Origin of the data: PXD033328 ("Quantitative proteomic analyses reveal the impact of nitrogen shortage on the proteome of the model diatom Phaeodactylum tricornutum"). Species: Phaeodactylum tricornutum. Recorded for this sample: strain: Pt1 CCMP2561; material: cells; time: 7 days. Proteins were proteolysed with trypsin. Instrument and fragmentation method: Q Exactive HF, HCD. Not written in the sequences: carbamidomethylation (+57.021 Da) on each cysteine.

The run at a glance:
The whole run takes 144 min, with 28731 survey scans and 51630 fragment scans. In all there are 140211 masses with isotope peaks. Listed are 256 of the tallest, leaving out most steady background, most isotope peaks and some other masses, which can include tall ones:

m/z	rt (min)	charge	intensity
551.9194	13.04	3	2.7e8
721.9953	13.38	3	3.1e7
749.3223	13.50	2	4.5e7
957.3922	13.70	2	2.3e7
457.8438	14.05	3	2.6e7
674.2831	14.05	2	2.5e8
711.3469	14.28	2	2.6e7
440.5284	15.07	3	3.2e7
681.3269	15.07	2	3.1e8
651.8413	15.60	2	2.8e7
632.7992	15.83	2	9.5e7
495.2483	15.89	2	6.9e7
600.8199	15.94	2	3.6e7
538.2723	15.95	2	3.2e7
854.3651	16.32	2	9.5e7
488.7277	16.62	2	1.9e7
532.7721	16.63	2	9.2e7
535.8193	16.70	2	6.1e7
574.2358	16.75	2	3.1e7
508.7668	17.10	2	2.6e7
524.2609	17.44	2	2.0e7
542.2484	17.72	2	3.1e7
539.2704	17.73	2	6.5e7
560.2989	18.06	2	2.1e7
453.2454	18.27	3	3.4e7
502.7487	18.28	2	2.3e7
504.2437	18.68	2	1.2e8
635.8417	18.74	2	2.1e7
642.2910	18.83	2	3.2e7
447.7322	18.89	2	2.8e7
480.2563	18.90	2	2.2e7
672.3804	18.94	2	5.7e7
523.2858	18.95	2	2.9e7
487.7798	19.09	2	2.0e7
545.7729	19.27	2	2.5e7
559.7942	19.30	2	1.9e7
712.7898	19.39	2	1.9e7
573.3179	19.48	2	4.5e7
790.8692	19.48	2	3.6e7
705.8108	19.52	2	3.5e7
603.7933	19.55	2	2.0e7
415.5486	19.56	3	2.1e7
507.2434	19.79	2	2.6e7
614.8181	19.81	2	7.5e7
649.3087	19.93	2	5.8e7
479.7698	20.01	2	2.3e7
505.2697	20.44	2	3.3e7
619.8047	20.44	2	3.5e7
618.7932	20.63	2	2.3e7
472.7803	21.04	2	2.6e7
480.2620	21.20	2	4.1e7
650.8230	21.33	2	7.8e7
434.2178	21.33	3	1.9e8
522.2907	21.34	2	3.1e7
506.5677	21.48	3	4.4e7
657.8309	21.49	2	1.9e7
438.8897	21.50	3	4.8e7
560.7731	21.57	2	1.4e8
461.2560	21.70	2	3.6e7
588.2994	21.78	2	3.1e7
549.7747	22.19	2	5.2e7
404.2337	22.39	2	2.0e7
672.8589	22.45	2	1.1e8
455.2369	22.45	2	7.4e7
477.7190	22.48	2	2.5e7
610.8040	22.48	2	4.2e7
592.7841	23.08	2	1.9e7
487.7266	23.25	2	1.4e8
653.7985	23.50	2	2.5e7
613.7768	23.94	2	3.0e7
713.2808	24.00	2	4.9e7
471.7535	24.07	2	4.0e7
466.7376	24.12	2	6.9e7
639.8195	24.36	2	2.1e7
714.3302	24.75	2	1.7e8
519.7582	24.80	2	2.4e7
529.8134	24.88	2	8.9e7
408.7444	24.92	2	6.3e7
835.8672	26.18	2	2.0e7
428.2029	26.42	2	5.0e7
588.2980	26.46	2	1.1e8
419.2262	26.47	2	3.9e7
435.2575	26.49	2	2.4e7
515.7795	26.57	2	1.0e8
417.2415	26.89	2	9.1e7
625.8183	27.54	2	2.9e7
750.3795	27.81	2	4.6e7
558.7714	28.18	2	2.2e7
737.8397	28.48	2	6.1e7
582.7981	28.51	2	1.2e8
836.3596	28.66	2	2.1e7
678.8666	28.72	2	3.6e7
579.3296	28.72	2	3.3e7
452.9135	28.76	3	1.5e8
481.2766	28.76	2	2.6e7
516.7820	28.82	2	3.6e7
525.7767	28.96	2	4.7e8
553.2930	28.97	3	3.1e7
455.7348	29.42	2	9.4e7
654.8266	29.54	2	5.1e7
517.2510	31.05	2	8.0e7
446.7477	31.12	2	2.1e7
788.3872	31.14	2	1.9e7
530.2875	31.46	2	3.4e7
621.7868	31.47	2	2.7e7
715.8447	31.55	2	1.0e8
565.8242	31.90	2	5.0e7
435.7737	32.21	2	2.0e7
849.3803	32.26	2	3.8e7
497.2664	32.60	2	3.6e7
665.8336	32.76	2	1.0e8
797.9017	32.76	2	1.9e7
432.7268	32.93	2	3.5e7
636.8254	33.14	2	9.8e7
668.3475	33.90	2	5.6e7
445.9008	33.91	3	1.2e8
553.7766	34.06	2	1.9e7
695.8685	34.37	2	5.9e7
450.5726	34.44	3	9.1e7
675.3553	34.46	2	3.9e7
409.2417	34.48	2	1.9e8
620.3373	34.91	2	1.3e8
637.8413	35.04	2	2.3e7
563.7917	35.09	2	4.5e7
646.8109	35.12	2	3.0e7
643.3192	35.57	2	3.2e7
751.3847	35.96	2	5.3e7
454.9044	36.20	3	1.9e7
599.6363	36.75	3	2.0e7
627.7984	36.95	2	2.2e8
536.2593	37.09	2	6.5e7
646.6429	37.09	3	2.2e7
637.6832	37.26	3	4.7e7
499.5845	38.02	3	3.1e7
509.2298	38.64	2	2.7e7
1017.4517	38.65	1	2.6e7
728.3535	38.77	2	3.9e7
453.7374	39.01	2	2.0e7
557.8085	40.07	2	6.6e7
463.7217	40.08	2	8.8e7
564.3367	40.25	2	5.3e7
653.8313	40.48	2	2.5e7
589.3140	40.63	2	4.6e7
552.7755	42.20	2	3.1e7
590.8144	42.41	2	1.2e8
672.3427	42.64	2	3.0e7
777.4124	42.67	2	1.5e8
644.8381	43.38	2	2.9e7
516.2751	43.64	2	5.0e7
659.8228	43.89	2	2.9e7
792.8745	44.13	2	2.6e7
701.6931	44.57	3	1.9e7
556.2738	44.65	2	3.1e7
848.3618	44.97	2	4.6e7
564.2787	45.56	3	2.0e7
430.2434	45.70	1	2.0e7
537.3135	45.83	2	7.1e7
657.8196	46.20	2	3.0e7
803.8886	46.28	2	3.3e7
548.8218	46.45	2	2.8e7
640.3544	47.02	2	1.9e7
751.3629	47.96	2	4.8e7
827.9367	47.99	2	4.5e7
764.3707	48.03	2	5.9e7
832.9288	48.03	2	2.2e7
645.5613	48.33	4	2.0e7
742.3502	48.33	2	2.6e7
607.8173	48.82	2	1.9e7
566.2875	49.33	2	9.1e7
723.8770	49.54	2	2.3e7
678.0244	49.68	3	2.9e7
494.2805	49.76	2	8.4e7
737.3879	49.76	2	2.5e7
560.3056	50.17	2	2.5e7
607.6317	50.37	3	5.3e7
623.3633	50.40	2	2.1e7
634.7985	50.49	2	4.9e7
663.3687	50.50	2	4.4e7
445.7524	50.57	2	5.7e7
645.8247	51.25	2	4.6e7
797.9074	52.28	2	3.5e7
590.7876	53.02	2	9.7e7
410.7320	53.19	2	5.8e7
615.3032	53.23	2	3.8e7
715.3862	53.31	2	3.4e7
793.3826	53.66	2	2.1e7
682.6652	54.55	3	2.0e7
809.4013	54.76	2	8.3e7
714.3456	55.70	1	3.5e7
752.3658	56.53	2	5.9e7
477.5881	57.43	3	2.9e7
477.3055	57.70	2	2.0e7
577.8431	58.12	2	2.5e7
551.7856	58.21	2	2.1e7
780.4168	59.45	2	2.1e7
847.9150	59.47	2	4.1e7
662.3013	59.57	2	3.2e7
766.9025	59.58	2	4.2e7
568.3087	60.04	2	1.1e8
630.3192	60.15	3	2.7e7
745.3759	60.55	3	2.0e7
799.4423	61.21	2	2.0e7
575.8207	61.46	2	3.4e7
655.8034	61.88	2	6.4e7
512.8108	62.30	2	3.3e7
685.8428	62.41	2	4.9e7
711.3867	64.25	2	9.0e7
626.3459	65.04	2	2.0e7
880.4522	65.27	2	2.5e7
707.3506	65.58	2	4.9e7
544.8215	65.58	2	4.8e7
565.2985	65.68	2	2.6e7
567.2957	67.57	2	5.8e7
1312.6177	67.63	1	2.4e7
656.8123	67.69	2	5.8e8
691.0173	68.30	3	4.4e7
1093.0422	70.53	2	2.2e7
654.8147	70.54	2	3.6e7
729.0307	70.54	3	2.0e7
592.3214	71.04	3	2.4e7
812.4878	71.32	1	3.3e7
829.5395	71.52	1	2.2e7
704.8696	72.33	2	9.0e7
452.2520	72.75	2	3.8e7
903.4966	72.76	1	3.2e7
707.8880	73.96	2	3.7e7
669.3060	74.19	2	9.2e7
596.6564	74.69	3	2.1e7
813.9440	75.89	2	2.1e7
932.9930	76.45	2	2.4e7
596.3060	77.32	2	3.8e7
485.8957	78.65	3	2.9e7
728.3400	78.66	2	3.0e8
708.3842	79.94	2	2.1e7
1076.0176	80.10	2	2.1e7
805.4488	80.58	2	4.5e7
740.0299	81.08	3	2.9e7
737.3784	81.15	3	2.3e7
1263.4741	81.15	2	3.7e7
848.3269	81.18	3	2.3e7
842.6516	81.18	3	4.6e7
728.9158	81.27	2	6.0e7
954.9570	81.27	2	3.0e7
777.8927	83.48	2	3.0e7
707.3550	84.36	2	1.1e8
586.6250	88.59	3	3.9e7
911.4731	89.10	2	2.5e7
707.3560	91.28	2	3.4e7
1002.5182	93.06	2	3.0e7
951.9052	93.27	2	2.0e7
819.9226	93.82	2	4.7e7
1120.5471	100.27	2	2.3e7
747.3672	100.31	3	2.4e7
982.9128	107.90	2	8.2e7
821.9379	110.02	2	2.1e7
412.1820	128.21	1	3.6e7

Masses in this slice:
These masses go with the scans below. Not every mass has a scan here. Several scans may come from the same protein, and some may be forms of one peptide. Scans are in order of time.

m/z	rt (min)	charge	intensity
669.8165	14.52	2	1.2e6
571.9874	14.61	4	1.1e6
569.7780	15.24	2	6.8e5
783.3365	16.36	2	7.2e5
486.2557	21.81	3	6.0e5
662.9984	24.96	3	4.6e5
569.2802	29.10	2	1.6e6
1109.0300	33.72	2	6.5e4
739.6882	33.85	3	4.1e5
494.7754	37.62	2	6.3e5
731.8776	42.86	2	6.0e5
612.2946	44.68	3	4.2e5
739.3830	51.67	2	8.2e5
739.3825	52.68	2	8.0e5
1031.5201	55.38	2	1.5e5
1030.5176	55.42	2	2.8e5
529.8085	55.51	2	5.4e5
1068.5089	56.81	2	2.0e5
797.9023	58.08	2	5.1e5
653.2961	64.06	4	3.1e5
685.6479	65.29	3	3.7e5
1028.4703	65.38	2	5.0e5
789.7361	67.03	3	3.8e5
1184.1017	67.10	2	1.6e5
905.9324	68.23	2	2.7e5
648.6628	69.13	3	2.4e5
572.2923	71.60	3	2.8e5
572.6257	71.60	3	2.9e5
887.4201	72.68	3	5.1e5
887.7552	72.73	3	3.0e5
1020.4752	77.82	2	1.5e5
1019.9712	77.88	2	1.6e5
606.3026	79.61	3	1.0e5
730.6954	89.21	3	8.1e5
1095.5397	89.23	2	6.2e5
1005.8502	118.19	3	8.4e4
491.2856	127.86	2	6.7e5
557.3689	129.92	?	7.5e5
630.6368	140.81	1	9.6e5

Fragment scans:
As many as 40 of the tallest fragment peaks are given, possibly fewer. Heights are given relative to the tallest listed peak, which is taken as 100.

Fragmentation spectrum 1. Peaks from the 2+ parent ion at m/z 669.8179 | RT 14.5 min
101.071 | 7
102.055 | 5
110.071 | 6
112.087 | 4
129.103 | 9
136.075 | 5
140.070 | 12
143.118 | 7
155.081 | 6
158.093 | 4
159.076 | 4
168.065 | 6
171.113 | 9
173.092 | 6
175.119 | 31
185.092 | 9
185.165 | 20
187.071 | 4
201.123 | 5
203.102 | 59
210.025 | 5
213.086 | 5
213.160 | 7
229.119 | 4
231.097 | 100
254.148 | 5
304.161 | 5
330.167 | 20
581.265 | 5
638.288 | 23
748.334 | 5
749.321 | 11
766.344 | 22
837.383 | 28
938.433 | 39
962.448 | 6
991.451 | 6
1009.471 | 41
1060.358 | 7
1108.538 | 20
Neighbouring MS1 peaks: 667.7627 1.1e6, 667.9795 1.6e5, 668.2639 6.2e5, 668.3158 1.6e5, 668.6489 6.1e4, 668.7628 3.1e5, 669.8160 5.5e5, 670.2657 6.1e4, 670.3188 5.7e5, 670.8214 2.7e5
First choice: TEVATAQGNYER
Certainty: firm
Matched peaks: 175.119 (y1); 304.161 (y2); 581.265 (y4); 638.288 (y5); 766.344 (y6); 837.383 (y7); 938.433 (y8); 1009.471 (y9); 1108.538 (y10); 231.097 (b2); 330.167 (b3); 158.093 (y1-NH3); 748.334 (y6-H2O); 749.321 (y6-NH3); 991.451 (y9-H2O); 213.086 (b2-H2O); 203.102 (a2); 143.118 (internal VA-CO); 155.081 (internal AT-H2O); 171.113 (internal VA); 173.092 (internal AT); 201.123 (internal EV-CO); 229.119 (internal EV); 101.071 (Imm-Q); 102.055 (Imm-E); 112.087 (Imm-R-NH3); 136.075 (Imm-Y)

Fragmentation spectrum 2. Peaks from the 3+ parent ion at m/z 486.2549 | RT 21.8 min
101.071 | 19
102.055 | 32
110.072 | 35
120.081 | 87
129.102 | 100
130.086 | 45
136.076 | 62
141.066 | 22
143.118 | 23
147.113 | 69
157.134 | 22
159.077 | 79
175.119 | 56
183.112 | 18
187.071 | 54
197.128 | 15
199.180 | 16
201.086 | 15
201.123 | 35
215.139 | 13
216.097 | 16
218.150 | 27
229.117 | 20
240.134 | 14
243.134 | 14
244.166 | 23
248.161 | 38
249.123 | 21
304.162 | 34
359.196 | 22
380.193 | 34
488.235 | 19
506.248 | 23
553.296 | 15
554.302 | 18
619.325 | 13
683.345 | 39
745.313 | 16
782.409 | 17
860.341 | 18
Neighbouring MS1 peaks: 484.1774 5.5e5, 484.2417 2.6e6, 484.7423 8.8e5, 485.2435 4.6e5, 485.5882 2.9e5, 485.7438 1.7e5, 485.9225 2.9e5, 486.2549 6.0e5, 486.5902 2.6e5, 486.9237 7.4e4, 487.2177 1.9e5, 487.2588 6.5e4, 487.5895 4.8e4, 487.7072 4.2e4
First choice: IEHLTNQLEETK with an M+2 precursor
Certainty: good
Matched peaks: 147.113 (y1); 248.161 (y2); 506.248 (y4); 619.325 (y5); 243.134 (b2); 380.193 (b3); 129.102 (y1-H2O); 130.086 (y1-NH3); 359.196 (y3-H2O); 488.235 (y4-H2O); 215.139 (a2); 101.071 (Imm-Q); 102.055 (Imm-E); 110.072 (Imm-H)

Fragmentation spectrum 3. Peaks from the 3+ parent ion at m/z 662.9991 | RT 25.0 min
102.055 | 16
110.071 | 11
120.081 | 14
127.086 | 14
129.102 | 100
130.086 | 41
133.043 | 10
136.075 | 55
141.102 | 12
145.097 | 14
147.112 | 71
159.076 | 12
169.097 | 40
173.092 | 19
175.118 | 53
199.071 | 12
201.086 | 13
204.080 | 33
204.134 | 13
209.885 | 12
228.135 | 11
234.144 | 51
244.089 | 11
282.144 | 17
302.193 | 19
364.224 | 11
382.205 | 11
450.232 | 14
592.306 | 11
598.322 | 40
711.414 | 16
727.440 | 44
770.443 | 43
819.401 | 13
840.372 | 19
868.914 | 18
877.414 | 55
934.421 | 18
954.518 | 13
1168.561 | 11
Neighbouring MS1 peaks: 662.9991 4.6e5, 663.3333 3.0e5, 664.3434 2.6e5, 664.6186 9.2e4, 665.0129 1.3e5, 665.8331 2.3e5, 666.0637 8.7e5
First choice: RLEQALNEVDNAREDSK
Certainty: good
Matched peaks: 147.112 (y1); 234.144 (y2); 819.401 (y7); 934.421 (y8); 598.322 (b5); 711.414 (b6); 954.518 (b8); 877.414 (b15^2); 129.102 (y1-H2O); 130.086 (y1-NH3); 127.086 (b2-NH3^2); 382.205 (b3-NH3); 868.914 (b15-NH3^2); 102.055 (Imm-E)

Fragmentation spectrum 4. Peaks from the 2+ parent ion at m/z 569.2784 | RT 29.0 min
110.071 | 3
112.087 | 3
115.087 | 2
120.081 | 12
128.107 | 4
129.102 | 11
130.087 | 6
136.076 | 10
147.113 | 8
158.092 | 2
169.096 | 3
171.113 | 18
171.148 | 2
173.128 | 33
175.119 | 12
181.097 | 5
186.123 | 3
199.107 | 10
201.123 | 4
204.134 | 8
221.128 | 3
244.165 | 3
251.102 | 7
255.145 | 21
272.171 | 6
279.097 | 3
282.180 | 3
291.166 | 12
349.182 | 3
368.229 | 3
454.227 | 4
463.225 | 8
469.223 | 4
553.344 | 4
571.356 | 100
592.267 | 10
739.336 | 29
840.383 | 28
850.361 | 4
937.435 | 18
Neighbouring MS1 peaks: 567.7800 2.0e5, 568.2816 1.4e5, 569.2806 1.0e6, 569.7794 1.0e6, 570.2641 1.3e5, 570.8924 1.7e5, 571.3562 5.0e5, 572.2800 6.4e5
First choice: SIPTFENSSR
Certainty: firm
Matched peaks: 175.119 (y1); 349.182 (y3); 463.225 (y4); 592.267 (y5); 739.336 (y6); 840.383 (y7); 937.435 (y8); 469.223 (y8^2); 201.123 (b2); 158.092 (y1-NH3); 173.128 (a2); 112.087 (Imm-R-NH3); 120.081 (Imm-F)

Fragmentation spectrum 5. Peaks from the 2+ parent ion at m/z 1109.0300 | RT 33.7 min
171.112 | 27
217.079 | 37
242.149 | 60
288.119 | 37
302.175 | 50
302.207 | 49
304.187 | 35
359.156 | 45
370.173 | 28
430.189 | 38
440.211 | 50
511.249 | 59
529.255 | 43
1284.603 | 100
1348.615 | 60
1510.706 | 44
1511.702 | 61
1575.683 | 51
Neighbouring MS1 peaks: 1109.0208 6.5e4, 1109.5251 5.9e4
First choice: AVAASEIPEPGNSSEQM(ox)NLQK with an M+1 precursor
Certainty: tentative
Matched peaks: 1348.615 (y12); 171.112 (b2); 242.149 (b3); 529.255 (b6); 1510.706 (y14-CH4SO); 511.249 (b6-H2O); 288.119 (internal ASE); 359.156 (internal AASE); 1511.702 (y14-CH4SO+i)

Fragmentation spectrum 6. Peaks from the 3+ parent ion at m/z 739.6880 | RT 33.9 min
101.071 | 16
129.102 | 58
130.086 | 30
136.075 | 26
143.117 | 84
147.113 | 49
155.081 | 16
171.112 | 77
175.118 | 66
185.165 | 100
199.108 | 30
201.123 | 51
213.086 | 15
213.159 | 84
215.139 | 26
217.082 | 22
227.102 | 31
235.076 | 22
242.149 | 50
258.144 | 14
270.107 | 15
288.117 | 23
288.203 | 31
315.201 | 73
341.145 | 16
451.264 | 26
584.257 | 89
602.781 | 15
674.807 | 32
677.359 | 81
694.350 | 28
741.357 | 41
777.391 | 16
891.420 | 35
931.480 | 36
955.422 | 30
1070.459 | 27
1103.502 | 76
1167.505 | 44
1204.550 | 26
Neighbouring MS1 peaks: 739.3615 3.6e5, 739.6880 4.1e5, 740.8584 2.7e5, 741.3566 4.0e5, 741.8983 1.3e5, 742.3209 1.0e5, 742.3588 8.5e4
First choice: AVAASEIPEPGNSSEQM(ox)NLQK with an M+1 precursor
Certainty: good
Matched peaks: 147.113 (y1); 777.391 (y6); 674.807 (y12^2); 171.112 (b2); 242.149 (b3); 129.102 (y1-H2O); 130.086 (y1-NH3); 258.144 (y2-NH3); 143.117 (a2); 270.107 (internal ASE-H2O); 288.117 (internal ASE); 101.071 (Imm-Q)

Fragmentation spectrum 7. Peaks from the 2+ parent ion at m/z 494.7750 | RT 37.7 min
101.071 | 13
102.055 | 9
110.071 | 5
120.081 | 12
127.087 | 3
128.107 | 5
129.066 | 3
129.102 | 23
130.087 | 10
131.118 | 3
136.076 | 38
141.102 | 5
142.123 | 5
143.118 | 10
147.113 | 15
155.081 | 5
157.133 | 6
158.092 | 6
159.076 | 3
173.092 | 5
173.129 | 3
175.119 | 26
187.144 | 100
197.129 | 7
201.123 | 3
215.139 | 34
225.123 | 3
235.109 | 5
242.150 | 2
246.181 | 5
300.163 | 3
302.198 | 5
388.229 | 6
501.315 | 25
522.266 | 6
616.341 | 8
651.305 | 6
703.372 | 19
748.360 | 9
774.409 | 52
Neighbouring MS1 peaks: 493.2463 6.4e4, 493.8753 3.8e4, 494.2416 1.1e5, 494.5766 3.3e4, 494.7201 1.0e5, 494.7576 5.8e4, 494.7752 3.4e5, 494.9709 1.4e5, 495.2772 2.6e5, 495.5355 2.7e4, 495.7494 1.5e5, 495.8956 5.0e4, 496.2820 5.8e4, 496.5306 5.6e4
First choice: TLASDLAAAR
Certainty: firm
Matched peaks: 175.119 (y1); 388.229 (y4); 501.315 (y5); 616.341 (y6); 703.372 (y7); 774.409 (y8); 215.139 (b2); 158.092 (y1-NH3); 300.163 (y3-NH3); 197.129 (b2-H2O); 187.144 (a2); 159.076 (internal AS)

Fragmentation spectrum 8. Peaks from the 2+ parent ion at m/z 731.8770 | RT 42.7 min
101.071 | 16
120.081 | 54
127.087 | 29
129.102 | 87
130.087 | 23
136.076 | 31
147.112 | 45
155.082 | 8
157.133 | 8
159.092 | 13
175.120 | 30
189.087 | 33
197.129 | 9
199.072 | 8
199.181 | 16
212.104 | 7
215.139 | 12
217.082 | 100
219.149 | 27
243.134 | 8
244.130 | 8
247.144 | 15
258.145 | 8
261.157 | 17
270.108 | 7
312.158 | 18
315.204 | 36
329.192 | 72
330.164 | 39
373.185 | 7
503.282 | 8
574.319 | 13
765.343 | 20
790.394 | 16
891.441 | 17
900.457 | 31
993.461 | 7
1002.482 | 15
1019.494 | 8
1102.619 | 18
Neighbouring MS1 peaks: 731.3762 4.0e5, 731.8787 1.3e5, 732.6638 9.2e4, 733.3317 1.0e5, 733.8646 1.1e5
First choice: SELLQTSEALENK with an M+1 precursor
Certainty: firm
Matched peaks: 147.112 (y1); 261.157 (y2); 503.282 (y4); 574.319 (y5); 790.394 (y7); 891.441 (y8); 1019.494 (y9); 217.082 (b2); 330.164 (b3); 129.102 (y1-H2O); 130.087 (y1-NH3); 244.130 (y2-NH3); 1002.482 (y9-NH3); 199.072 (b2-H2O); 312.158 (b3-H2O); 189.087 (a2); 101.071 (Imm-Q)

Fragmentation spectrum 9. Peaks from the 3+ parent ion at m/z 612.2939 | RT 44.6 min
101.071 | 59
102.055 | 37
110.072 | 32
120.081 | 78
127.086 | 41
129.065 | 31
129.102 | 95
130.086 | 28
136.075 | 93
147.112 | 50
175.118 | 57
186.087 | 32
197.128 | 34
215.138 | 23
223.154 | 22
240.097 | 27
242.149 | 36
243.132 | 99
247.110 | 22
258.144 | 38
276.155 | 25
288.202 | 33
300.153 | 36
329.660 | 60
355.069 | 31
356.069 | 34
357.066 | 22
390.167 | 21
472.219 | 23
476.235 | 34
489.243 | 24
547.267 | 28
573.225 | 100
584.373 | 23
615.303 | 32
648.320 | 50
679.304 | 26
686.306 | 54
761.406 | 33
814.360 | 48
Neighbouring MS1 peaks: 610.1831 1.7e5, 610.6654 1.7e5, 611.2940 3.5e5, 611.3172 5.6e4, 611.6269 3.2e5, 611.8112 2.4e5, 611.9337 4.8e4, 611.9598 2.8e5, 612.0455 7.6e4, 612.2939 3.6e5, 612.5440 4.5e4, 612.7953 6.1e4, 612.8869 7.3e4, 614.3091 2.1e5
First choice: GERDDLQQELTAAEEK with an M+3 precursor
Certainty: good
Other contenders: GERDDLQQ(deam)ELTAAEEK with an M+2 precursor [speculative]
Matched peaks for the first candidate: 147.112 (y1); 276.155 (y2); 476.235 (y4); 547.267 (y5); 648.320 (y6); 761.406 (y7); 573.225 (b5); 686.306 (b6); 814.360 (b7); 129.102 (y1-H2O); 130.086 (y1-NH3); 258.144 (y2-H2O); 101.071 (Imm-Q); 102.055 (Imm-E)

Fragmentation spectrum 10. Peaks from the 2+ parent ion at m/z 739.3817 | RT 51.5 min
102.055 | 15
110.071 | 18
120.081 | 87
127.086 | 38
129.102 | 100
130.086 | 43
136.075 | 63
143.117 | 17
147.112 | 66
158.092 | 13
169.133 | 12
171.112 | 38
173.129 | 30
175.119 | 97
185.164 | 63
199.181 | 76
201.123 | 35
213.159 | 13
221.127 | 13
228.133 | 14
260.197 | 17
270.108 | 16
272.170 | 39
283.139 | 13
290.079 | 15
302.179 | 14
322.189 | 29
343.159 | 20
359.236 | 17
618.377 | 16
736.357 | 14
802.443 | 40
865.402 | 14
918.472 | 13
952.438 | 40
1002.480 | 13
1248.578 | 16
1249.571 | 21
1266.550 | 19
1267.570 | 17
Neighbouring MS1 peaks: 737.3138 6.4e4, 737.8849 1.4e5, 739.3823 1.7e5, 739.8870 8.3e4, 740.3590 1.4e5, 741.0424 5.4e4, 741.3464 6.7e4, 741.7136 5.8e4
First choice: IGGDTSQIM(ox)GELLK
Certainty: good
Matched peaks: 147.112 (y1); 260.197 (y2); 171.112 (b2); 228.133 (b3); 343.159 (b4); 129.102 (y1-H2O); 130.086 (y1-NH3); 802.443 (y7-NH3); 143.117 (a2); 102.055 (Imm-E)

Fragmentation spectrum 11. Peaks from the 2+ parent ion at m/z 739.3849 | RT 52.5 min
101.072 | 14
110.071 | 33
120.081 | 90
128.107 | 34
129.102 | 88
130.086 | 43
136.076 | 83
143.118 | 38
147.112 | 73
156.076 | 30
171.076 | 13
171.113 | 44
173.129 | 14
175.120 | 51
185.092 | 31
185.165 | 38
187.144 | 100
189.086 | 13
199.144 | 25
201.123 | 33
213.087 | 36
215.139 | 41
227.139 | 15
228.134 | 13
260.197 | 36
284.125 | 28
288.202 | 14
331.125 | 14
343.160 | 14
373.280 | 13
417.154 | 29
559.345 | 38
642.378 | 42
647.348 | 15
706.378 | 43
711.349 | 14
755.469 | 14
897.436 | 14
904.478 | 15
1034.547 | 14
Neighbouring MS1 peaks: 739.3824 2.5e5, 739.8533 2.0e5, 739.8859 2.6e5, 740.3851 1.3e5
Same precursor as scan 10. Shared peaks include scan 10's b2, b3, b4, y1 and y2.
First choice: IGGDTSQIM(ox)GELLK
Certainty: firm
Matched peaks: 147.112 (y1); 260.197 (y2); 373.280 (y3); 559.345 (y5); 706.378 (y6); 1034.547 (y9); 171.113 (b2); 228.134 (b3); 343.160 (b4); 129.102 (y1-H2O); 130.086 (y1-NH3); 642.378 (y6-CH4SO); 755.469 (y7-CH4SO); 143.118 (a2); 331.125 (internal GGDT); 101.072 (Imm-Q)

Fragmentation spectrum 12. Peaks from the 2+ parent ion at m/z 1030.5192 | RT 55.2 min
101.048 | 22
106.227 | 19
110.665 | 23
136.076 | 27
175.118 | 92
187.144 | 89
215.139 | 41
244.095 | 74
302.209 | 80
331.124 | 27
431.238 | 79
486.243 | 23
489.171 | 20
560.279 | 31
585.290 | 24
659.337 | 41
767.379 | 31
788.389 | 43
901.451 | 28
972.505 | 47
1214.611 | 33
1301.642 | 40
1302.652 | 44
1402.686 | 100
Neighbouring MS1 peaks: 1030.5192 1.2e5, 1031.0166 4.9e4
First choice: TLNESLTSNQALEVENAAR
Certainty: firm
Matched peaks: 175.118 (y1); 431.238 (y4); 560.279 (y5); 659.337 (y6); 788.389 (y7); 972.505 (y9); 1214.611 (y11); 1301.642 (y12); 1402.686 (y13); 215.139 (b2); 187.144 (a2); 244.095 (internal NE); 331.124 (internal NES); 1302.652 (y12+i)

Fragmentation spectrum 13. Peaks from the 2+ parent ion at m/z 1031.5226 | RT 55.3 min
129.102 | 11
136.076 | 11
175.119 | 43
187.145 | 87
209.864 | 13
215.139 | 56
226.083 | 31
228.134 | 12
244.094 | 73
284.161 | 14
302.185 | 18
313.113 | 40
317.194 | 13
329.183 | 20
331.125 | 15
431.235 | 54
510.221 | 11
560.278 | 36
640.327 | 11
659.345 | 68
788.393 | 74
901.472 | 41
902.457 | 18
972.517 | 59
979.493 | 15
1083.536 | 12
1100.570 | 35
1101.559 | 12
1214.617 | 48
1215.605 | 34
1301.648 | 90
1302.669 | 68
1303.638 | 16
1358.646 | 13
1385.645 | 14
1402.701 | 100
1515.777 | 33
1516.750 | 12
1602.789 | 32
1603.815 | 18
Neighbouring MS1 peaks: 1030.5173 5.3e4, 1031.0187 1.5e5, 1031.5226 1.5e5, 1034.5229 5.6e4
First choice: TLNESLTSNQALEVENAAR with an M+2 precursor
Certainty: firm
Matched peaks: 175.119 (y1); 317.194 (y3); 431.235 (y4); 560.278 (y5); 659.345 (y6); 788.393 (y7); 901.472 (y8); 972.517 (y9); 1100.570 (y10); 1214.617 (y11); 1301.648 (y12); 1402.701 (y13); 1515.777 (y14); 1602.789 (y15); 215.139 (b2); 329.183 (b3); 1083.536 (y10-NH3); 1385.645 (y13-NH3); 640.327 (b6-H2O); 187.145 (a2); 226.083 (internal NE-H2O); 228.134 (internal LN); 244.094 (internal NE); 313.113 (internal NES-H2O); 331.125 (internal NES)

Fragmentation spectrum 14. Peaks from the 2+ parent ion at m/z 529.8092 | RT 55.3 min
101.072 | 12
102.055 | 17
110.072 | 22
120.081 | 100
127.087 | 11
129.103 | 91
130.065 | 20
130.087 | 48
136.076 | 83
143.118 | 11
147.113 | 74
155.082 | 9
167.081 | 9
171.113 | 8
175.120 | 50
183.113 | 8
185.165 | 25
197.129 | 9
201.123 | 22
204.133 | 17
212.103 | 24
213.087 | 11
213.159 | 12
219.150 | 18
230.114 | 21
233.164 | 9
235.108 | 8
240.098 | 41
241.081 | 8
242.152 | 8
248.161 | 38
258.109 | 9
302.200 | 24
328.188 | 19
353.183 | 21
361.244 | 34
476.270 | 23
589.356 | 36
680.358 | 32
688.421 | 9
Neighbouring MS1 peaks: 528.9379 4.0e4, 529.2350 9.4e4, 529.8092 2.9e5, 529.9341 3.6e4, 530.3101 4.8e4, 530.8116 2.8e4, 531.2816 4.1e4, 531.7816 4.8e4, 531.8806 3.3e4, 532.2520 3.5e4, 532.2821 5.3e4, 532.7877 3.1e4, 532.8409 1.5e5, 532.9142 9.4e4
First choice: QEIVLDLTK
Certainty: firm
Matched peaks: 147.113 (y1); 248.161 (y2); 361.244 (y3); 476.270 (y4); 589.356 (y5); 688.421 (y6); 258.109 (b2); 129.103 (y1-H2O); 130.087 (y1-NH3); 240.098 (b2-H2O); 241.081 (b2-NH3); 353.183 (b3-H2O); 680.358 (b6-H2O); 101.072 (a1); 230.114 (a2); 328.188 (internal VLD); 102.055 (Imm-E)

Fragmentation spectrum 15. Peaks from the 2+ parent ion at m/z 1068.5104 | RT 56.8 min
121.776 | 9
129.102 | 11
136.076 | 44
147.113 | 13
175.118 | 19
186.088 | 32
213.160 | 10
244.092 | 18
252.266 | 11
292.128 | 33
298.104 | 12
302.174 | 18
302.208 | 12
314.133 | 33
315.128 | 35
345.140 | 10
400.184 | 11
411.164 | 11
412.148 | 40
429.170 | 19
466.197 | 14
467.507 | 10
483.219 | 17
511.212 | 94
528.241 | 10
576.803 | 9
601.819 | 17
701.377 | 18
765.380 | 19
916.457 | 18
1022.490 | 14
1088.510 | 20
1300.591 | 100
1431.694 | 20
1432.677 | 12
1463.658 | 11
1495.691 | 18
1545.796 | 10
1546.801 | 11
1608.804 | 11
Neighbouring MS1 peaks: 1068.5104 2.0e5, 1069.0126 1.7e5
First choice: QDANVLGSESEQLSAM(ox)EIAK
Certainty: good
Matched peaks: 147.113 (y1); 765.380 (y7); 1495.691 (y14); 244.092 (b2); 315.128 (b3); 429.170 (b4); 528.241 (b5); 129.102 (y1-H2O); 701.377 (y7-CH4SO); 1431.694 (y14-CH4SO); 298.104 (b3-NH3); 411.164 (b4-H2O); 412.148 (b4-NH3); 511.212 (b5-NH3); 345.140 (internal SEQ); 400.184 (internal DANV)

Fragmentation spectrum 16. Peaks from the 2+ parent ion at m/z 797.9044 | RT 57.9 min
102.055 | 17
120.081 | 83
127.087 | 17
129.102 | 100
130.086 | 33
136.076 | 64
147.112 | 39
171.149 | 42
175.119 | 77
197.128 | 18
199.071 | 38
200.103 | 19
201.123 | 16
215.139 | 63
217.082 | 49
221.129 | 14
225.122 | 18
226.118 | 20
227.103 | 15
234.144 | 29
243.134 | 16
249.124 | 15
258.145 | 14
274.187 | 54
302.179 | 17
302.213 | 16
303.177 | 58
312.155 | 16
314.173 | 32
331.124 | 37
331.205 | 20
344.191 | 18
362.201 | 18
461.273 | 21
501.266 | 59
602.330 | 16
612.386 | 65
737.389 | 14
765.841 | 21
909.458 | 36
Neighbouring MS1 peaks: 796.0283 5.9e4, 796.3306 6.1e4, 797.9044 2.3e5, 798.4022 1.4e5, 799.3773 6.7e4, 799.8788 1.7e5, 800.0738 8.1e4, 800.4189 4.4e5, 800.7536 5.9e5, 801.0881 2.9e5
First choice: ELSENIATFEVQSK
Certainty: firm
Matched peaks: 147.112 (y1); 234.144 (y2); 362.201 (y3); 461.273 (y4); 737.389 (y6); 909.458 (y8); 243.134 (b2); 129.102 (y1-H2O); 130.086 (y1-NH3); 344.191 (y3-H2O); 225.122 (b2-H2O); 312.155 (b3-H2O); 102.055 (a1); 215.139 (a2); 331.124 (internal SEN); 120.081 (Imm-F)

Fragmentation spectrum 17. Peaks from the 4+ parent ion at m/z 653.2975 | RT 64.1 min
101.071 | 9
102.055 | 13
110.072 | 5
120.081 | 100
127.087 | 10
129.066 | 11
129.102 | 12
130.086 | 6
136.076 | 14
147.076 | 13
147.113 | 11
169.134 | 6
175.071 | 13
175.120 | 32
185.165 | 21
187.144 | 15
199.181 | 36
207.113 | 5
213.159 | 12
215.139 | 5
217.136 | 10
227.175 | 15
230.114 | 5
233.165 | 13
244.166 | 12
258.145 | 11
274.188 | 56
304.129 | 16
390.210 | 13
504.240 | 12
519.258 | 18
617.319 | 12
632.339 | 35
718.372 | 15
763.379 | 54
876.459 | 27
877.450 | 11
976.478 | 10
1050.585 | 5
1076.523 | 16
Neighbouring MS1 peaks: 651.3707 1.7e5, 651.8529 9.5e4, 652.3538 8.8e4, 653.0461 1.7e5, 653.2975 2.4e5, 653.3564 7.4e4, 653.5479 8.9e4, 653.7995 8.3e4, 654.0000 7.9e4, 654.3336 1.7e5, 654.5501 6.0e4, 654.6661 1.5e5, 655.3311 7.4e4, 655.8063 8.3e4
First choice: SSFLSDADYHHLTQCETLDDVR with an M+1 precursor
Certainty: good
Matched peaks: 175.120 (y1); 274.188 (y2); 504.240 (y4); 617.319 (y5); 718.372 (y6); 175.071 (b2); 304.129 (b3-H2O); 147.076 (a2); 187.144 (internal LT-CO); 215.139 (internal LT); 230.114 (internal TQ); 101.071 (Imm-Q); 102.055 (Imm-E); 110.072 (Imm-H); 120.081 (Imm-F); 136.076 (Imm-Y)

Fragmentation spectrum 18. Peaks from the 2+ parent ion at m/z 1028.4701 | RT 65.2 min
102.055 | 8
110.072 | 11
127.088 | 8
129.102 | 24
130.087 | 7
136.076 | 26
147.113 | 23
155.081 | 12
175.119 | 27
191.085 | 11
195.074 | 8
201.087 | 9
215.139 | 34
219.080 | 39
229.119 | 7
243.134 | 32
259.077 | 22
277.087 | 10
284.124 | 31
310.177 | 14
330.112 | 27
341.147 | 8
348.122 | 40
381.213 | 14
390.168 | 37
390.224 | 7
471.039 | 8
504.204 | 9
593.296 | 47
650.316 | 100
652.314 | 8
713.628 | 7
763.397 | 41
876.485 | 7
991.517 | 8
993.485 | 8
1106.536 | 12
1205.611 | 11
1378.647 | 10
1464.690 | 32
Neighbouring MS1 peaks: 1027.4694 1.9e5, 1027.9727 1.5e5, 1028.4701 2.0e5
First choice: IEM(ox)AESGDVDDLLGPDAYK with an M+2 precursor
Certainty: firm
Matched peaks: 147.113 (y1); 310.177 (y2); 381.213 (y3); 593.296 (y5); 650.316 (y6); 763.397 (y7); 876.485 (y8); 991.517 (y9); 1106.536 (y10); 1205.611 (y11); 1464.690 (y14); 243.134 (b2); 390.168 (b3); 129.102 (y1-H2O); 130.087 (y1-NH3); 652.314 (y12-NH3^2); 215.139 (a2); 127.088 (internal GP-CO); 155.081 (internal GP); 191.085 (internal M(ox)A-CO); 201.087 (internal AE); 219.080 (internal M(ox)A); 229.119 (internal DL); 259.077 (internal EM(ox)-H2O); 277.087 (internal EM(ox)); 284.124 (internal PDA); 330.112 (internal EM(ox)A-H2O); 341.147 (internal GPDA); 348.122 (internal EM(ox)A); 102.055 (Imm-E); 136.076 (Imm-Y)

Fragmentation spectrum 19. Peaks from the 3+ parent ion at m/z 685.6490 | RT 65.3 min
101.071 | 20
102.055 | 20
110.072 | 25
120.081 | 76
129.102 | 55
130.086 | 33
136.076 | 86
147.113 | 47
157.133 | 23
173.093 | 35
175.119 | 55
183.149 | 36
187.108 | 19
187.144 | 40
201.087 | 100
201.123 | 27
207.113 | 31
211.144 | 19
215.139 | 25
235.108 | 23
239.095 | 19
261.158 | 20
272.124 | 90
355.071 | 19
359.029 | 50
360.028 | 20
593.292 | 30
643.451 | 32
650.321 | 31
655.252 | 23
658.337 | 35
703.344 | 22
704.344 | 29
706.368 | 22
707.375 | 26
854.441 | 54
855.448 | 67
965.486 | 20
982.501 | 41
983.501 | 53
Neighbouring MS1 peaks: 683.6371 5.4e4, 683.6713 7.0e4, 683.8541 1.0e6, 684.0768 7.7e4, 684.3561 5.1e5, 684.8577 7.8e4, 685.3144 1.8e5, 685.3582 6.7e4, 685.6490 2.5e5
First choice: IEM(ox)AESGDVDDLLGPDAYK with an M+1 precursor
Certainty: tentative
Matched peaks: 147.113 (y1); 593.292 (y5); 650.321 (y6); 129.102 (y1-H2O); 130.086 (y1-NH3); 215.139 (a2); 102.055 (Imm-E); 136.076 (Imm-Y)

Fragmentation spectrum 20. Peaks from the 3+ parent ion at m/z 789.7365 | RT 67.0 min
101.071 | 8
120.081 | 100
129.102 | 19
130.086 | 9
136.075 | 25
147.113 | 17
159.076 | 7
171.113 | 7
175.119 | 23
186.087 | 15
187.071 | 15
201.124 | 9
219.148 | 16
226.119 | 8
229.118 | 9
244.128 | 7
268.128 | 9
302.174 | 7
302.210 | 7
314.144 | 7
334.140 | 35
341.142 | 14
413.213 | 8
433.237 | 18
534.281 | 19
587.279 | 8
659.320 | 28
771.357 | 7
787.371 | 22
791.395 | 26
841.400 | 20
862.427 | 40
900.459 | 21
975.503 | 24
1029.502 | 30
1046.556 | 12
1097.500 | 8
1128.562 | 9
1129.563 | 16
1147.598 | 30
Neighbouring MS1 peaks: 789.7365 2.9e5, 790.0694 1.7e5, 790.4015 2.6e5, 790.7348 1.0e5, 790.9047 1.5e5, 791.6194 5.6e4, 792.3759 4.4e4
First choice: AGGQVGEEIPTSIVEIQNQNQR
Certainty: good
Matched peaks: 175.119 (y1); 659.320 (y5); 787.371 (y6); 900.459 (y7); 1029.502 (y8); 1128.562 (y9); 186.087 (b3); 314.144 (b4); 413.213 (b5); 841.400 (b9); 101.071 (a2)
Likely interfering peptide: ADFVTALAEQTGQTK (2+, m/z 790.40): 147.113 (y1); 187.071 (b2); 334.140 (b3); 433.237 (y4); 862.427 (y8); 975.503 (y9); 1147.598 (y11)

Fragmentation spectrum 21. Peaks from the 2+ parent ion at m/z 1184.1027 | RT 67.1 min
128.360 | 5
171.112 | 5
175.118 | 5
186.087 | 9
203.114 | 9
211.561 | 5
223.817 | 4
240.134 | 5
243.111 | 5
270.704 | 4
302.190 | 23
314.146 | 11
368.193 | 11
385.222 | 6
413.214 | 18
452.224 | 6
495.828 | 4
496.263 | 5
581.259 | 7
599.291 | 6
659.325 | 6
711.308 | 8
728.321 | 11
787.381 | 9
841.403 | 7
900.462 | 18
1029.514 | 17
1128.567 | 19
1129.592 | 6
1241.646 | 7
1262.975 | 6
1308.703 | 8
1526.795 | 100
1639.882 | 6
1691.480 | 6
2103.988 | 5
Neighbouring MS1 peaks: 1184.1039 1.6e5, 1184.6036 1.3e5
Same neutral mass as scan 20, in a different charge state and at about the same time. Shared peaks include that scan's b5, b9, y1, y5, y6, y7, y8 and y9.
First choice: AGGQVGEEIPTSIVEIQNQNQR
Certainty: firm
Matched peaks: 175.118 (y1); 659.325 (y5); 787.381 (y6); 900.462 (y7); 1029.514 (y8); 1128.567 (y9); 1241.646 (y10); 1526.795 (y13); 1639.882 (y14); 186.087 (b3); 314.146 (b4); 413.214 (b5); 728.321 (b8); 841.403 (b9); 452.224 (b6-H2O); 581.259 (b7-H2O); 385.222 (a5); 243.111 (internal QN)

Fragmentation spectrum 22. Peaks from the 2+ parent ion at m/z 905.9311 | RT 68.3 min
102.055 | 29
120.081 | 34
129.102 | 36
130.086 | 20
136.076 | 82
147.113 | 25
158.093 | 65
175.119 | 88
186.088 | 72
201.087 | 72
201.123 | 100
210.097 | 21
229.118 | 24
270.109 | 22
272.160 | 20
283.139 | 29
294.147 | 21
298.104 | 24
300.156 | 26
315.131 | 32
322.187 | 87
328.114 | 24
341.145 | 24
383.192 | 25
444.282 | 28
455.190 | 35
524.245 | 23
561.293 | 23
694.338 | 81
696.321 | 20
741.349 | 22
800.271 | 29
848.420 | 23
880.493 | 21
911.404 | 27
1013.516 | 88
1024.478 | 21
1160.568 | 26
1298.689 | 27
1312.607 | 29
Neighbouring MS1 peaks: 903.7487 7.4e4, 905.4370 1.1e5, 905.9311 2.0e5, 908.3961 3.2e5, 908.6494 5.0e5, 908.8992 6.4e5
First choice: NAESALAELSQATETM(ox)K with an M+1 precursor
Certainty: firm
Matched peaks: 147.113 (y1); 294.147 (y2); 524.245 (y4); 696.321 (y6); 911.404 (y8); 1024.478 (y9); 848.420 (y16^2); 186.088 (b2); 315.131 (b3); 129.102 (y1-H2O); 130.086 (y1-NH3); 561.293 (y5-CH4SO); 298.104 (b3-NH3); 455.190 (b5-H2O); 158.093 (a2); 272.160 (internal SAL); 102.055 (Imm-E)

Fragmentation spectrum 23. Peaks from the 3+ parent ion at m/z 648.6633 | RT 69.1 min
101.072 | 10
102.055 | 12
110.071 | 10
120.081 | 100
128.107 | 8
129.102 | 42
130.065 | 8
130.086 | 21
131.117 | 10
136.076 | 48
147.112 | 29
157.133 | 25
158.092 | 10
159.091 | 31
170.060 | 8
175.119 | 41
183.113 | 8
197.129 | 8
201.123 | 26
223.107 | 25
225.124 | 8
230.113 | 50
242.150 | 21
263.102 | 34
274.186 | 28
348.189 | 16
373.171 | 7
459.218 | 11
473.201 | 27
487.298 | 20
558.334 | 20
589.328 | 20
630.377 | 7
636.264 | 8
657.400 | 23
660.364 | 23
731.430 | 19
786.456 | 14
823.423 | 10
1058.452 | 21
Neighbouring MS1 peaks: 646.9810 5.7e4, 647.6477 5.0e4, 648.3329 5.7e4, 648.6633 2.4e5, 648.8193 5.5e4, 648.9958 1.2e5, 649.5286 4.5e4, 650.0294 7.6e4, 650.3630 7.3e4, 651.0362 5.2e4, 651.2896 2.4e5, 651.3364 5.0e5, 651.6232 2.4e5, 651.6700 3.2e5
First choice: KLGEGDDLDDVEVALQAR with an M+1 precursor
Certainty: good
Matched peaks: 175.119 (y1); 487.298 (y4); 558.334 (y5); 657.400 (y6); 786.456 (y7); 1058.452 (b10); 158.092 (y1-NH3); 101.072 (Imm-Q); 102.055 (Imm-E)

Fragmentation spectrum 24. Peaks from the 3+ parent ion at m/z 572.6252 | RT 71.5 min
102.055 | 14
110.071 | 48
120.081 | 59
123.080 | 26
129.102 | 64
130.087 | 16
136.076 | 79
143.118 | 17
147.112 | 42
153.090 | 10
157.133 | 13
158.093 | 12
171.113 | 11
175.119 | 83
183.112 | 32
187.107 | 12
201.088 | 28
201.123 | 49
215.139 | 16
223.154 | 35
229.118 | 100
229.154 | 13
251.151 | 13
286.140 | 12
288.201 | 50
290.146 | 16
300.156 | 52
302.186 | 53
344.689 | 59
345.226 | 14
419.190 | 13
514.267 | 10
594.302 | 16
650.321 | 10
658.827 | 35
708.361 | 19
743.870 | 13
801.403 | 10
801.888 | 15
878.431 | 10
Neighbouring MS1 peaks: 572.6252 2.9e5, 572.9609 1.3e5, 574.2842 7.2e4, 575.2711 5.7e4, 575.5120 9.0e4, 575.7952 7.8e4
First choice: LDAVEAELADLREDR with an M+1 precursor
Certainty: firm
Matched peaks: 175.119 (y1); 290.146 (y2); 419.190 (y3); 344.689 (y5^2); 594.302 (y10^2); 658.827 (y11^2); 708.361 (y12^2); 743.870 (y13^2); 801.403 (y14^2); 229.118 (b2); 300.156 (b3); 158.093 (y1-NH3); 650.321 (y11-NH3^2); 201.123 (a2); 143.118 (internal AV-CO); 171.113 (internal AV); 201.088 (internal EA); 286.140 (internal DAV); 102.055 (Imm-E)

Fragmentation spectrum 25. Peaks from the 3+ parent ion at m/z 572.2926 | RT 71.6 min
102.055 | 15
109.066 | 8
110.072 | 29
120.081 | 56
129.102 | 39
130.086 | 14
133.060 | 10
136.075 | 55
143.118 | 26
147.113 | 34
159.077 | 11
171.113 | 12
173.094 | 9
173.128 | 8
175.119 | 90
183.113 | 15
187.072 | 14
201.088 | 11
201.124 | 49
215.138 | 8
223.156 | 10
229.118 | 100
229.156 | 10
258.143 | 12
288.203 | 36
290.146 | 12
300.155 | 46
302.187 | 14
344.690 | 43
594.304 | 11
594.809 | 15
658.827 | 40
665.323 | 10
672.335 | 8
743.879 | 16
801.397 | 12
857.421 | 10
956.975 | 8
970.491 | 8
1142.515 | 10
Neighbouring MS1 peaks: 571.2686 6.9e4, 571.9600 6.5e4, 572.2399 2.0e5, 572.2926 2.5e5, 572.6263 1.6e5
First choice: LDAVEAELADLREDR
Certainty: firm
Matched peaks: 175.119 (y1); 290.146 (y2); 344.690 (y5^2); 594.304 (y10^2); 658.827 (y11^2); 743.879 (y13^2); 801.397 (y14^2); 229.118 (b2); 300.155 (b3); 970.491 (y8-NH3); 201.124 (a2); 143.118 (internal AV-CO); 159.077 (internal DA-CO); 171.113 (internal AV); 173.094 (internal EA-CO); 187.072 (internal DA); 201.088 (internal EA); 102.055 (Imm-E); 594.809 (y10^2+i)

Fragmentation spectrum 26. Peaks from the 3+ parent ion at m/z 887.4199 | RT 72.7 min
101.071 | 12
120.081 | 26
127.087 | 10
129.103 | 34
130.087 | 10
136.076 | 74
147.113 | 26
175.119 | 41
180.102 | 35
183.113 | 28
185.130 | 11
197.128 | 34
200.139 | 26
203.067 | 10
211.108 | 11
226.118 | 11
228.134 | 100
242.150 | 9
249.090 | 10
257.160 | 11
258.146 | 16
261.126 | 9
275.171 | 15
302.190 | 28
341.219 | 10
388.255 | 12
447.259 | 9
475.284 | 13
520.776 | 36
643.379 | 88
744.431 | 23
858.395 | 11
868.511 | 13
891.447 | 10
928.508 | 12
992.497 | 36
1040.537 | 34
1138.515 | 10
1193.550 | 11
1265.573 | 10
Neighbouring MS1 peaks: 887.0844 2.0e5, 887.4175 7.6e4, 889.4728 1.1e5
First choice: LNLTESDYSDALADSATM(ox)TPASLQK with an M+2 precursor
Certainty: good
Matched peaks: 147.113 (y1); 275.171 (y2); 388.255 (y3); 475.284 (y4); 643.379 (y6); 744.431 (y7); 891.447 (y8); 992.497 (y9); 228.134 (b2); 341.219 (b3); 129.103 (y1-H2O); 130.087 (y1-NH3); 257.160 (y2-H2O); 258.146 (y2-NH3); 928.508 (y9-CH4SO); 211.108 (b2-NH3); 200.139 (a2); 185.130 (internal AL); 203.067 (internal SD); 242.150 (internal LQ); 249.090 (internal TM(ox)); 101.071 (Imm-Q); 136.076 (Imm-Y)

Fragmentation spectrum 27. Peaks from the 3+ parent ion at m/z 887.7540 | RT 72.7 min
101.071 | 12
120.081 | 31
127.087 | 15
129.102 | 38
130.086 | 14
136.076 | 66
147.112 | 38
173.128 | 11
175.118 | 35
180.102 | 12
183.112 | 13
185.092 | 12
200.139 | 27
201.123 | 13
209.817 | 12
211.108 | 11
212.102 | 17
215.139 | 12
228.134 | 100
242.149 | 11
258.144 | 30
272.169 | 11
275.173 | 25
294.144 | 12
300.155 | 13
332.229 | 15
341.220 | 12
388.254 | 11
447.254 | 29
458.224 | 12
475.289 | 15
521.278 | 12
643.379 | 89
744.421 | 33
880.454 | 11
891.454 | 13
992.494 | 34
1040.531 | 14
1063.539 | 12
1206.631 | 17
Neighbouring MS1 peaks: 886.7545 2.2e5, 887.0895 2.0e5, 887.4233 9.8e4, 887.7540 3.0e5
First choice: LNLTESDYSDALADSATM(ox)TPASLQK with an M+3 precursor
Certainty: good
Matched peaks: 147.112 (y1); 275.173 (y2); 388.254 (y3); 475.289 (y4); 643.379 (y6); 744.421 (y7); 891.454 (y8); 992.494 (y9); 1063.539 (y10); 228.134 (b2); 341.220 (b3); 129.102 (y1-H2O); 130.086 (y1-NH3); 258.144 (y2-NH3); 211.108 (b2-NH3); 200.139 (a2); 173.128 (internal SL-CO); 183.112 (internal SL-H2O); 201.123 (internal SL); 215.139 (internal LT); 242.149 (internal LQ); 300.155 (internal DAL); 458.224 (internal NLTE); 101.071 (Imm-Q); 136.076 (Imm-Y)

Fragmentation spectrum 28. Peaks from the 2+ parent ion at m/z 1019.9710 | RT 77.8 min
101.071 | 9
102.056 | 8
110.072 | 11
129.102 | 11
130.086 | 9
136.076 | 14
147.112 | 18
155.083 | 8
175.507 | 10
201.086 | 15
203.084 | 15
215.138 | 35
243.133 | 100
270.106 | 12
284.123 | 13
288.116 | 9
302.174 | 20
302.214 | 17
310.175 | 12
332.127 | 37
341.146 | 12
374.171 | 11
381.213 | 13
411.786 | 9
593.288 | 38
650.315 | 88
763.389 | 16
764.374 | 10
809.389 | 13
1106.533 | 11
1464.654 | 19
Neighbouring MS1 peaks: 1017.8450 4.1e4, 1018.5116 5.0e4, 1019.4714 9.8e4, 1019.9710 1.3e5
First choice: IEMAESGDVDDLLGPDAYK with an M+1 precursor
Certainty: firm
Matched peaks: 147.112 (y1); 310.175 (y2); 381.213 (y3); 593.288 (y5); 650.315 (y6); 763.389 (y7); 1106.533 (y10); 243.133 (b2); 374.171 (b3); 129.102 (y1-H2O); 130.086 (y1-NH3); 215.138 (a2); 155.083 (internal GP); 201.086 (internal AE); 203.084 (internal MA); 270.106 (internal GPD); 284.123 (internal PDA); 288.116 (internal AES); 332.127 (internal EMA); 341.146 (internal GPDA); 102.056 (Imm-E); 136.076 (Imm-Y)

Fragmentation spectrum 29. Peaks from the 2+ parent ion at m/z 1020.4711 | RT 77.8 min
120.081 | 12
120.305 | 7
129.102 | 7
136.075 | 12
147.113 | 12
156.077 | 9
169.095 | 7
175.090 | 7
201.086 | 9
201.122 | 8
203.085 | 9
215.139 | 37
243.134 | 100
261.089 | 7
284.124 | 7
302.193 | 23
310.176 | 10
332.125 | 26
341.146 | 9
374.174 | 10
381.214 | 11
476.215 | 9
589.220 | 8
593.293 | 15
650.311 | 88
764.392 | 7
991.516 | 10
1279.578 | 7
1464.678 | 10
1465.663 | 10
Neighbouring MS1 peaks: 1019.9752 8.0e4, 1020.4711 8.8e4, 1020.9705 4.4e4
First choice: IEMAESGDVDDLLGPDAYK with an M+2 precursor
Certainty: firm
Matched peaks: 147.113 (y1); 310.176 (y2); 381.214 (y3); 593.293 (y5); 650.311 (y6); 991.516 (y9); 1464.678 (y14); 243.134 (b2); 374.174 (b3); 129.102 (y1-H2O); 215.139 (a2); 175.090 (internal MA-CO); 201.086 (internal AE); 203.085 (internal MA); 261.089 (internal EM); 284.124 (internal PDA); 332.125 (internal EMA); 341.146 (internal GPDA); 136.075 (Imm-Y)

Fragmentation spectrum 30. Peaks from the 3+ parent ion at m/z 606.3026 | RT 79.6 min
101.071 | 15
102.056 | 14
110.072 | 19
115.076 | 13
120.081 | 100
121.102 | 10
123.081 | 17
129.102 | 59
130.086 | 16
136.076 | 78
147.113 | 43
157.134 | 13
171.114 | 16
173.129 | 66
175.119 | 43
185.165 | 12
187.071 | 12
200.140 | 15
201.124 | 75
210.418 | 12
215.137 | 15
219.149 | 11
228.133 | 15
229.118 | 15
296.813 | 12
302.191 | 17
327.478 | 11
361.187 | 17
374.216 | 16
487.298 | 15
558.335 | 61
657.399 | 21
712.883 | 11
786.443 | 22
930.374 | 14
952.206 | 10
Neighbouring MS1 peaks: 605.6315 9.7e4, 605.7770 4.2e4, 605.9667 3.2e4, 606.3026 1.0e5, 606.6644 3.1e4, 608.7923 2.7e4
First choice: LGEGDDLDDVEVALQAR with an M+2 precursor
Certainty: firm
Matched peaks: 175.119 (y1); 374.216 (y3); 487.298 (y4); 558.335 (y5); 657.399 (y6); 786.443 (y7); 171.114 (b2); 930.374 (b9); 101.071 (Imm-Q); 102.056 (Imm-E)

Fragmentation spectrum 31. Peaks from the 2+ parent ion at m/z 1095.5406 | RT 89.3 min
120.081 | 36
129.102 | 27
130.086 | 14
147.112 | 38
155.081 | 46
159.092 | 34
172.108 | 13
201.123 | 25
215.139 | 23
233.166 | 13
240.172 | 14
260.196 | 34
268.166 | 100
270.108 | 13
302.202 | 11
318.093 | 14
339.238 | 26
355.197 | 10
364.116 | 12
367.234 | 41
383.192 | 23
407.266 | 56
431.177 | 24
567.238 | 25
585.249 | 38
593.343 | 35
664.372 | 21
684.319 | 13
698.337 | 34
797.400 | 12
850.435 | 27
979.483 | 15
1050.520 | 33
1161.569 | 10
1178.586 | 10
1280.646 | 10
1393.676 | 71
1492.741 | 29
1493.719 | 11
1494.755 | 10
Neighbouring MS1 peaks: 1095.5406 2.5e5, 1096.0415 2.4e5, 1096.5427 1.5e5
First choice: LSDDPGLVNTQAEGEAWFIK
Certainty: firm
Matched peaks: 147.112 (y1); 260.196 (y2); 407.266 (y3); 593.343 (y4); 664.372 (y5); 850.435 (y7); 979.483 (y8); 1050.520 (y9); 1178.586 (y10); 1393.676 (y12); 1492.741 (y13); 201.123 (b2); 431.177 (b4); 585.249 (b6); 698.337 (b7); 797.400 (b8); 129.102 (y1-H2O); 130.086 (y1-NH3); 1161.569 (y10-NH3); 567.238 (b6-H2O); 155.081 (internal PG); 268.166 (internal PGL); 270.108 (internal DPG); 318.093 (internal SDD); 367.234 (internal PGLV); 383.192 (internal DPGL); 120.081 (Imm-F); 159.092 (Imm-W)

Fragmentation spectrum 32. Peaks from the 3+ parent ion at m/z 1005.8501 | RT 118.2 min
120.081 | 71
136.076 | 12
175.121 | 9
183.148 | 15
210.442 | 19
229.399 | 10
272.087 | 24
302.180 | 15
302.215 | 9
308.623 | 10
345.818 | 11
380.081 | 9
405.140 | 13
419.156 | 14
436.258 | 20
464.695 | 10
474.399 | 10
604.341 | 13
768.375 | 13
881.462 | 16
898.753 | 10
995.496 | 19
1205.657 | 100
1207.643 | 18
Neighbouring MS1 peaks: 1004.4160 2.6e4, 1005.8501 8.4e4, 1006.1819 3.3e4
First choice: LALPAPPAAVATDYEDDVPLNLTDLYTR with an M+1 precursor
Certainty: tentative
Matched peaks: 175.121 (y1); 768.375 (y6); 881.462 (y7); 995.496 (y8); 1205.657 (y10); 136.076 (Imm-Y)

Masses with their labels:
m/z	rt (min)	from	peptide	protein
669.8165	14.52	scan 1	TEVATAQGNYER	Nucleoprotein TPR/MLP1 domain-containing protein (B7FZR5)
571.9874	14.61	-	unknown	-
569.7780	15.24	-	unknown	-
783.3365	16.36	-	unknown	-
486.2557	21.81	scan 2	IEHLTNQLEETK with an M+2 precursor	Nucleoprotein TPR/MLP1 domain-containing protein (B7FZR5)
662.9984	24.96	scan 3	RLEQALNEVDNAREDSK	Nucleoprotein TPR/MLP1 domain-containing protein (B7FZR5)
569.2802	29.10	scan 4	SIPTFENSSR	V-type proton ATPase subunit (B5Y3H8)
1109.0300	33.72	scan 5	AVAASEIPEPGNSSEQM(ox)NLQK with an M+1 precursor (uncertain)	Nucleoprotein TPR/MLP1 domain-containing protein (B7FZR5), if the peptide is right
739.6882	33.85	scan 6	AVAASEIPEPGNSSEQM(ox)NLQK with an M+1 precursor	Nucleoprotein TPR/MLP1 domain-containing protein (B7FZR5)
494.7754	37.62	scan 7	TLASDLAAAR	Nucleoprotein TPR/MLP1 domain-containing protein (B7FZR5)
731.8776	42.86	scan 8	SELLQTSEALENK with an M+1 precursor	Nucleoprotein TPR/MLP1 domain-containing protein (B7FZR5)
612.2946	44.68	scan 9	GERDDLQQELTAAEEK with an M+3 precursor	Nucleoprotein TPR/MLP1 domain-containing protein (B7FZR5)
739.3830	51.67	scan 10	IGGDTSQIM(ox)GELLK	V-type proton ATPase subunit (B5Y3H8)
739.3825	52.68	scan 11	IGGDTSQIM(ox)GELLK	V-type proton ATPase subunit (B5Y3H8)
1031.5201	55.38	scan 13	TLNESLTSNQALEVENAAR with an M+2 precursor	Nucleoprotein TPR/MLP1 domain-containing protein (B7FZR5)
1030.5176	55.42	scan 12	TLNESLTSNQALEVENAAR	Nucleoprotein TPR/MLP1 domain-containing protein (B7FZR5)
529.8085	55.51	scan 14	QEIVLDLTK	Nucleoprotein TPR/MLP1 domain-containing protein (B7FZR5)
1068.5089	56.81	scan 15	QDANVLGSESEQLSAM(ox)EIAK	Nucleoprotein TPR/MLP1 domain-containing protein (B7FZR5)
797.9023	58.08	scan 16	ELSENIATFEVQSK	Nucleoprotein TPR/MLP1 domain-containing protein (B7FZR5)
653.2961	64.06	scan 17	SSFLSDADYHHLTQCETLDDVR with an M+1 precursor	V-type proton ATPase subunit (B5Y3H8)
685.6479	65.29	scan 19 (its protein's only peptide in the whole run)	IEM(ox)AESGDVDDLLGPDAYK with an M+1 precursor (uncertain)	GDCH, if the peptide is right (rests on one peptide)
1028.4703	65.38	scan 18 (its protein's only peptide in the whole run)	IEM(ox)AESGDVDDLLGPDAYK with an M+2 precursor	GDCH (rests on one peptide)
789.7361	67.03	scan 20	AGGQVGEEIPTSIVEIQNQNQR	Nucleoprotein TPR/MLP1 domain-containing protein (B7FZR5)
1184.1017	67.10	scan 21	AGGQVGEEIPTSIVEIQNQNQR	Nucleoprotein TPR/MLP1 domain-containing protein (B7FZR5)
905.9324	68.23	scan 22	NAESALAELSQATETM(ox)K with an M+1 precursor	Nucleoprotein TPR/MLP1 domain-containing protein (B7FZR5)
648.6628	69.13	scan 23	KLGEGDDLDDVEVALQAR with an M+1 precursor	Nucleoprotein TPR/MLP1 domain-containing protein (B7FZR5)
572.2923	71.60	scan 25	LDAVEAELADLREDR	Nucleoprotein TPR/MLP1 domain-containing protein (B7FZR5)
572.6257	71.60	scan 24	LDAVEAELADLREDR with an M+1 precursor	Nucleoprotein TPR/MLP1 domain-containing protein (B7FZR5)
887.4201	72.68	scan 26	LNLTESDYSDALADSATM(ox)TPASLQK with an M+2 precursor	V-type proton ATPase subunit (B5Y3H8)
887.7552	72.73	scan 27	LNLTESDYSDALADSATM(ox)TPASLQK with an M+3 precursor	V-type proton ATPase subunit (B5Y3H8)
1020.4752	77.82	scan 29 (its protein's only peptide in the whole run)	IEMAESGDVDDLLGPDAYK with an M+2 precursor	GDCH (rests on one peptide)
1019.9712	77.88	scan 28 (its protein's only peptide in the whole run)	IEMAESGDVDDLLGPDAYK with an M+1 precursor	GDCH (rests on one peptide)
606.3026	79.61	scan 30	LGEGDDLDDVEVALQAR with an M+2 precursor	Nucleoprotein TPR/MLP1 domain-containing protein (B7FZR5)
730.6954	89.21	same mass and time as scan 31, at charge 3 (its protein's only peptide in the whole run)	LSDDPGLVNTQAEGEAWFIK	GDCH (rests on one peptide)
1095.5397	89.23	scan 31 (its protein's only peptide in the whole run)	LSDDPGLVNTQAEGEAWFIK	GDCH (rests on one peptide)
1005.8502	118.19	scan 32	LALPAPPAAVATDYEDDVPLNLTDLYTR with an M+1 precursor (uncertain)	Nucleoprotein TPR/MLP1 domain-containing protein (B7FZR5), if the peptide is right
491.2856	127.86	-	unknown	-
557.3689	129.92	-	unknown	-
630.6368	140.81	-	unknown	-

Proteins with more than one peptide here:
- Scans 1, 2, 3, 6, 7, 8, 9, 12, 13, 14, 15, 16, 20, 21, 22, 23, 24, 25 and 30: 16 peptides of Nucleoprotein TPR/MLP1 domain-containing protein (PHATRDRAFT_35556, B7FZR5). These scans cover residues 50-65, 68-86, 134-147, 303-315, 426-442, 477-498, 526-540, 564-583, 598-607, 862-891, 910-926, 951-959, 1012-1023 and 1117-1137 of its 1902 residues. Scans 5 and 32 may belong here too.
- Scans 4, 10, 11, 17, 26 and 27: 4 peptides of V-type proton ATPase subunit (PHATR_21030, B5Y3H8). These scans cover residues 32-78, 148-157 and 222-235 of its 390 residues.
- Scans 18, 28, 29 and 31: 2 peptides of Glycine cleavage system H protein (GDCH, B7FST3). These scans cover residues 111-149 of its 157 residues. Scan 19 may belong here too.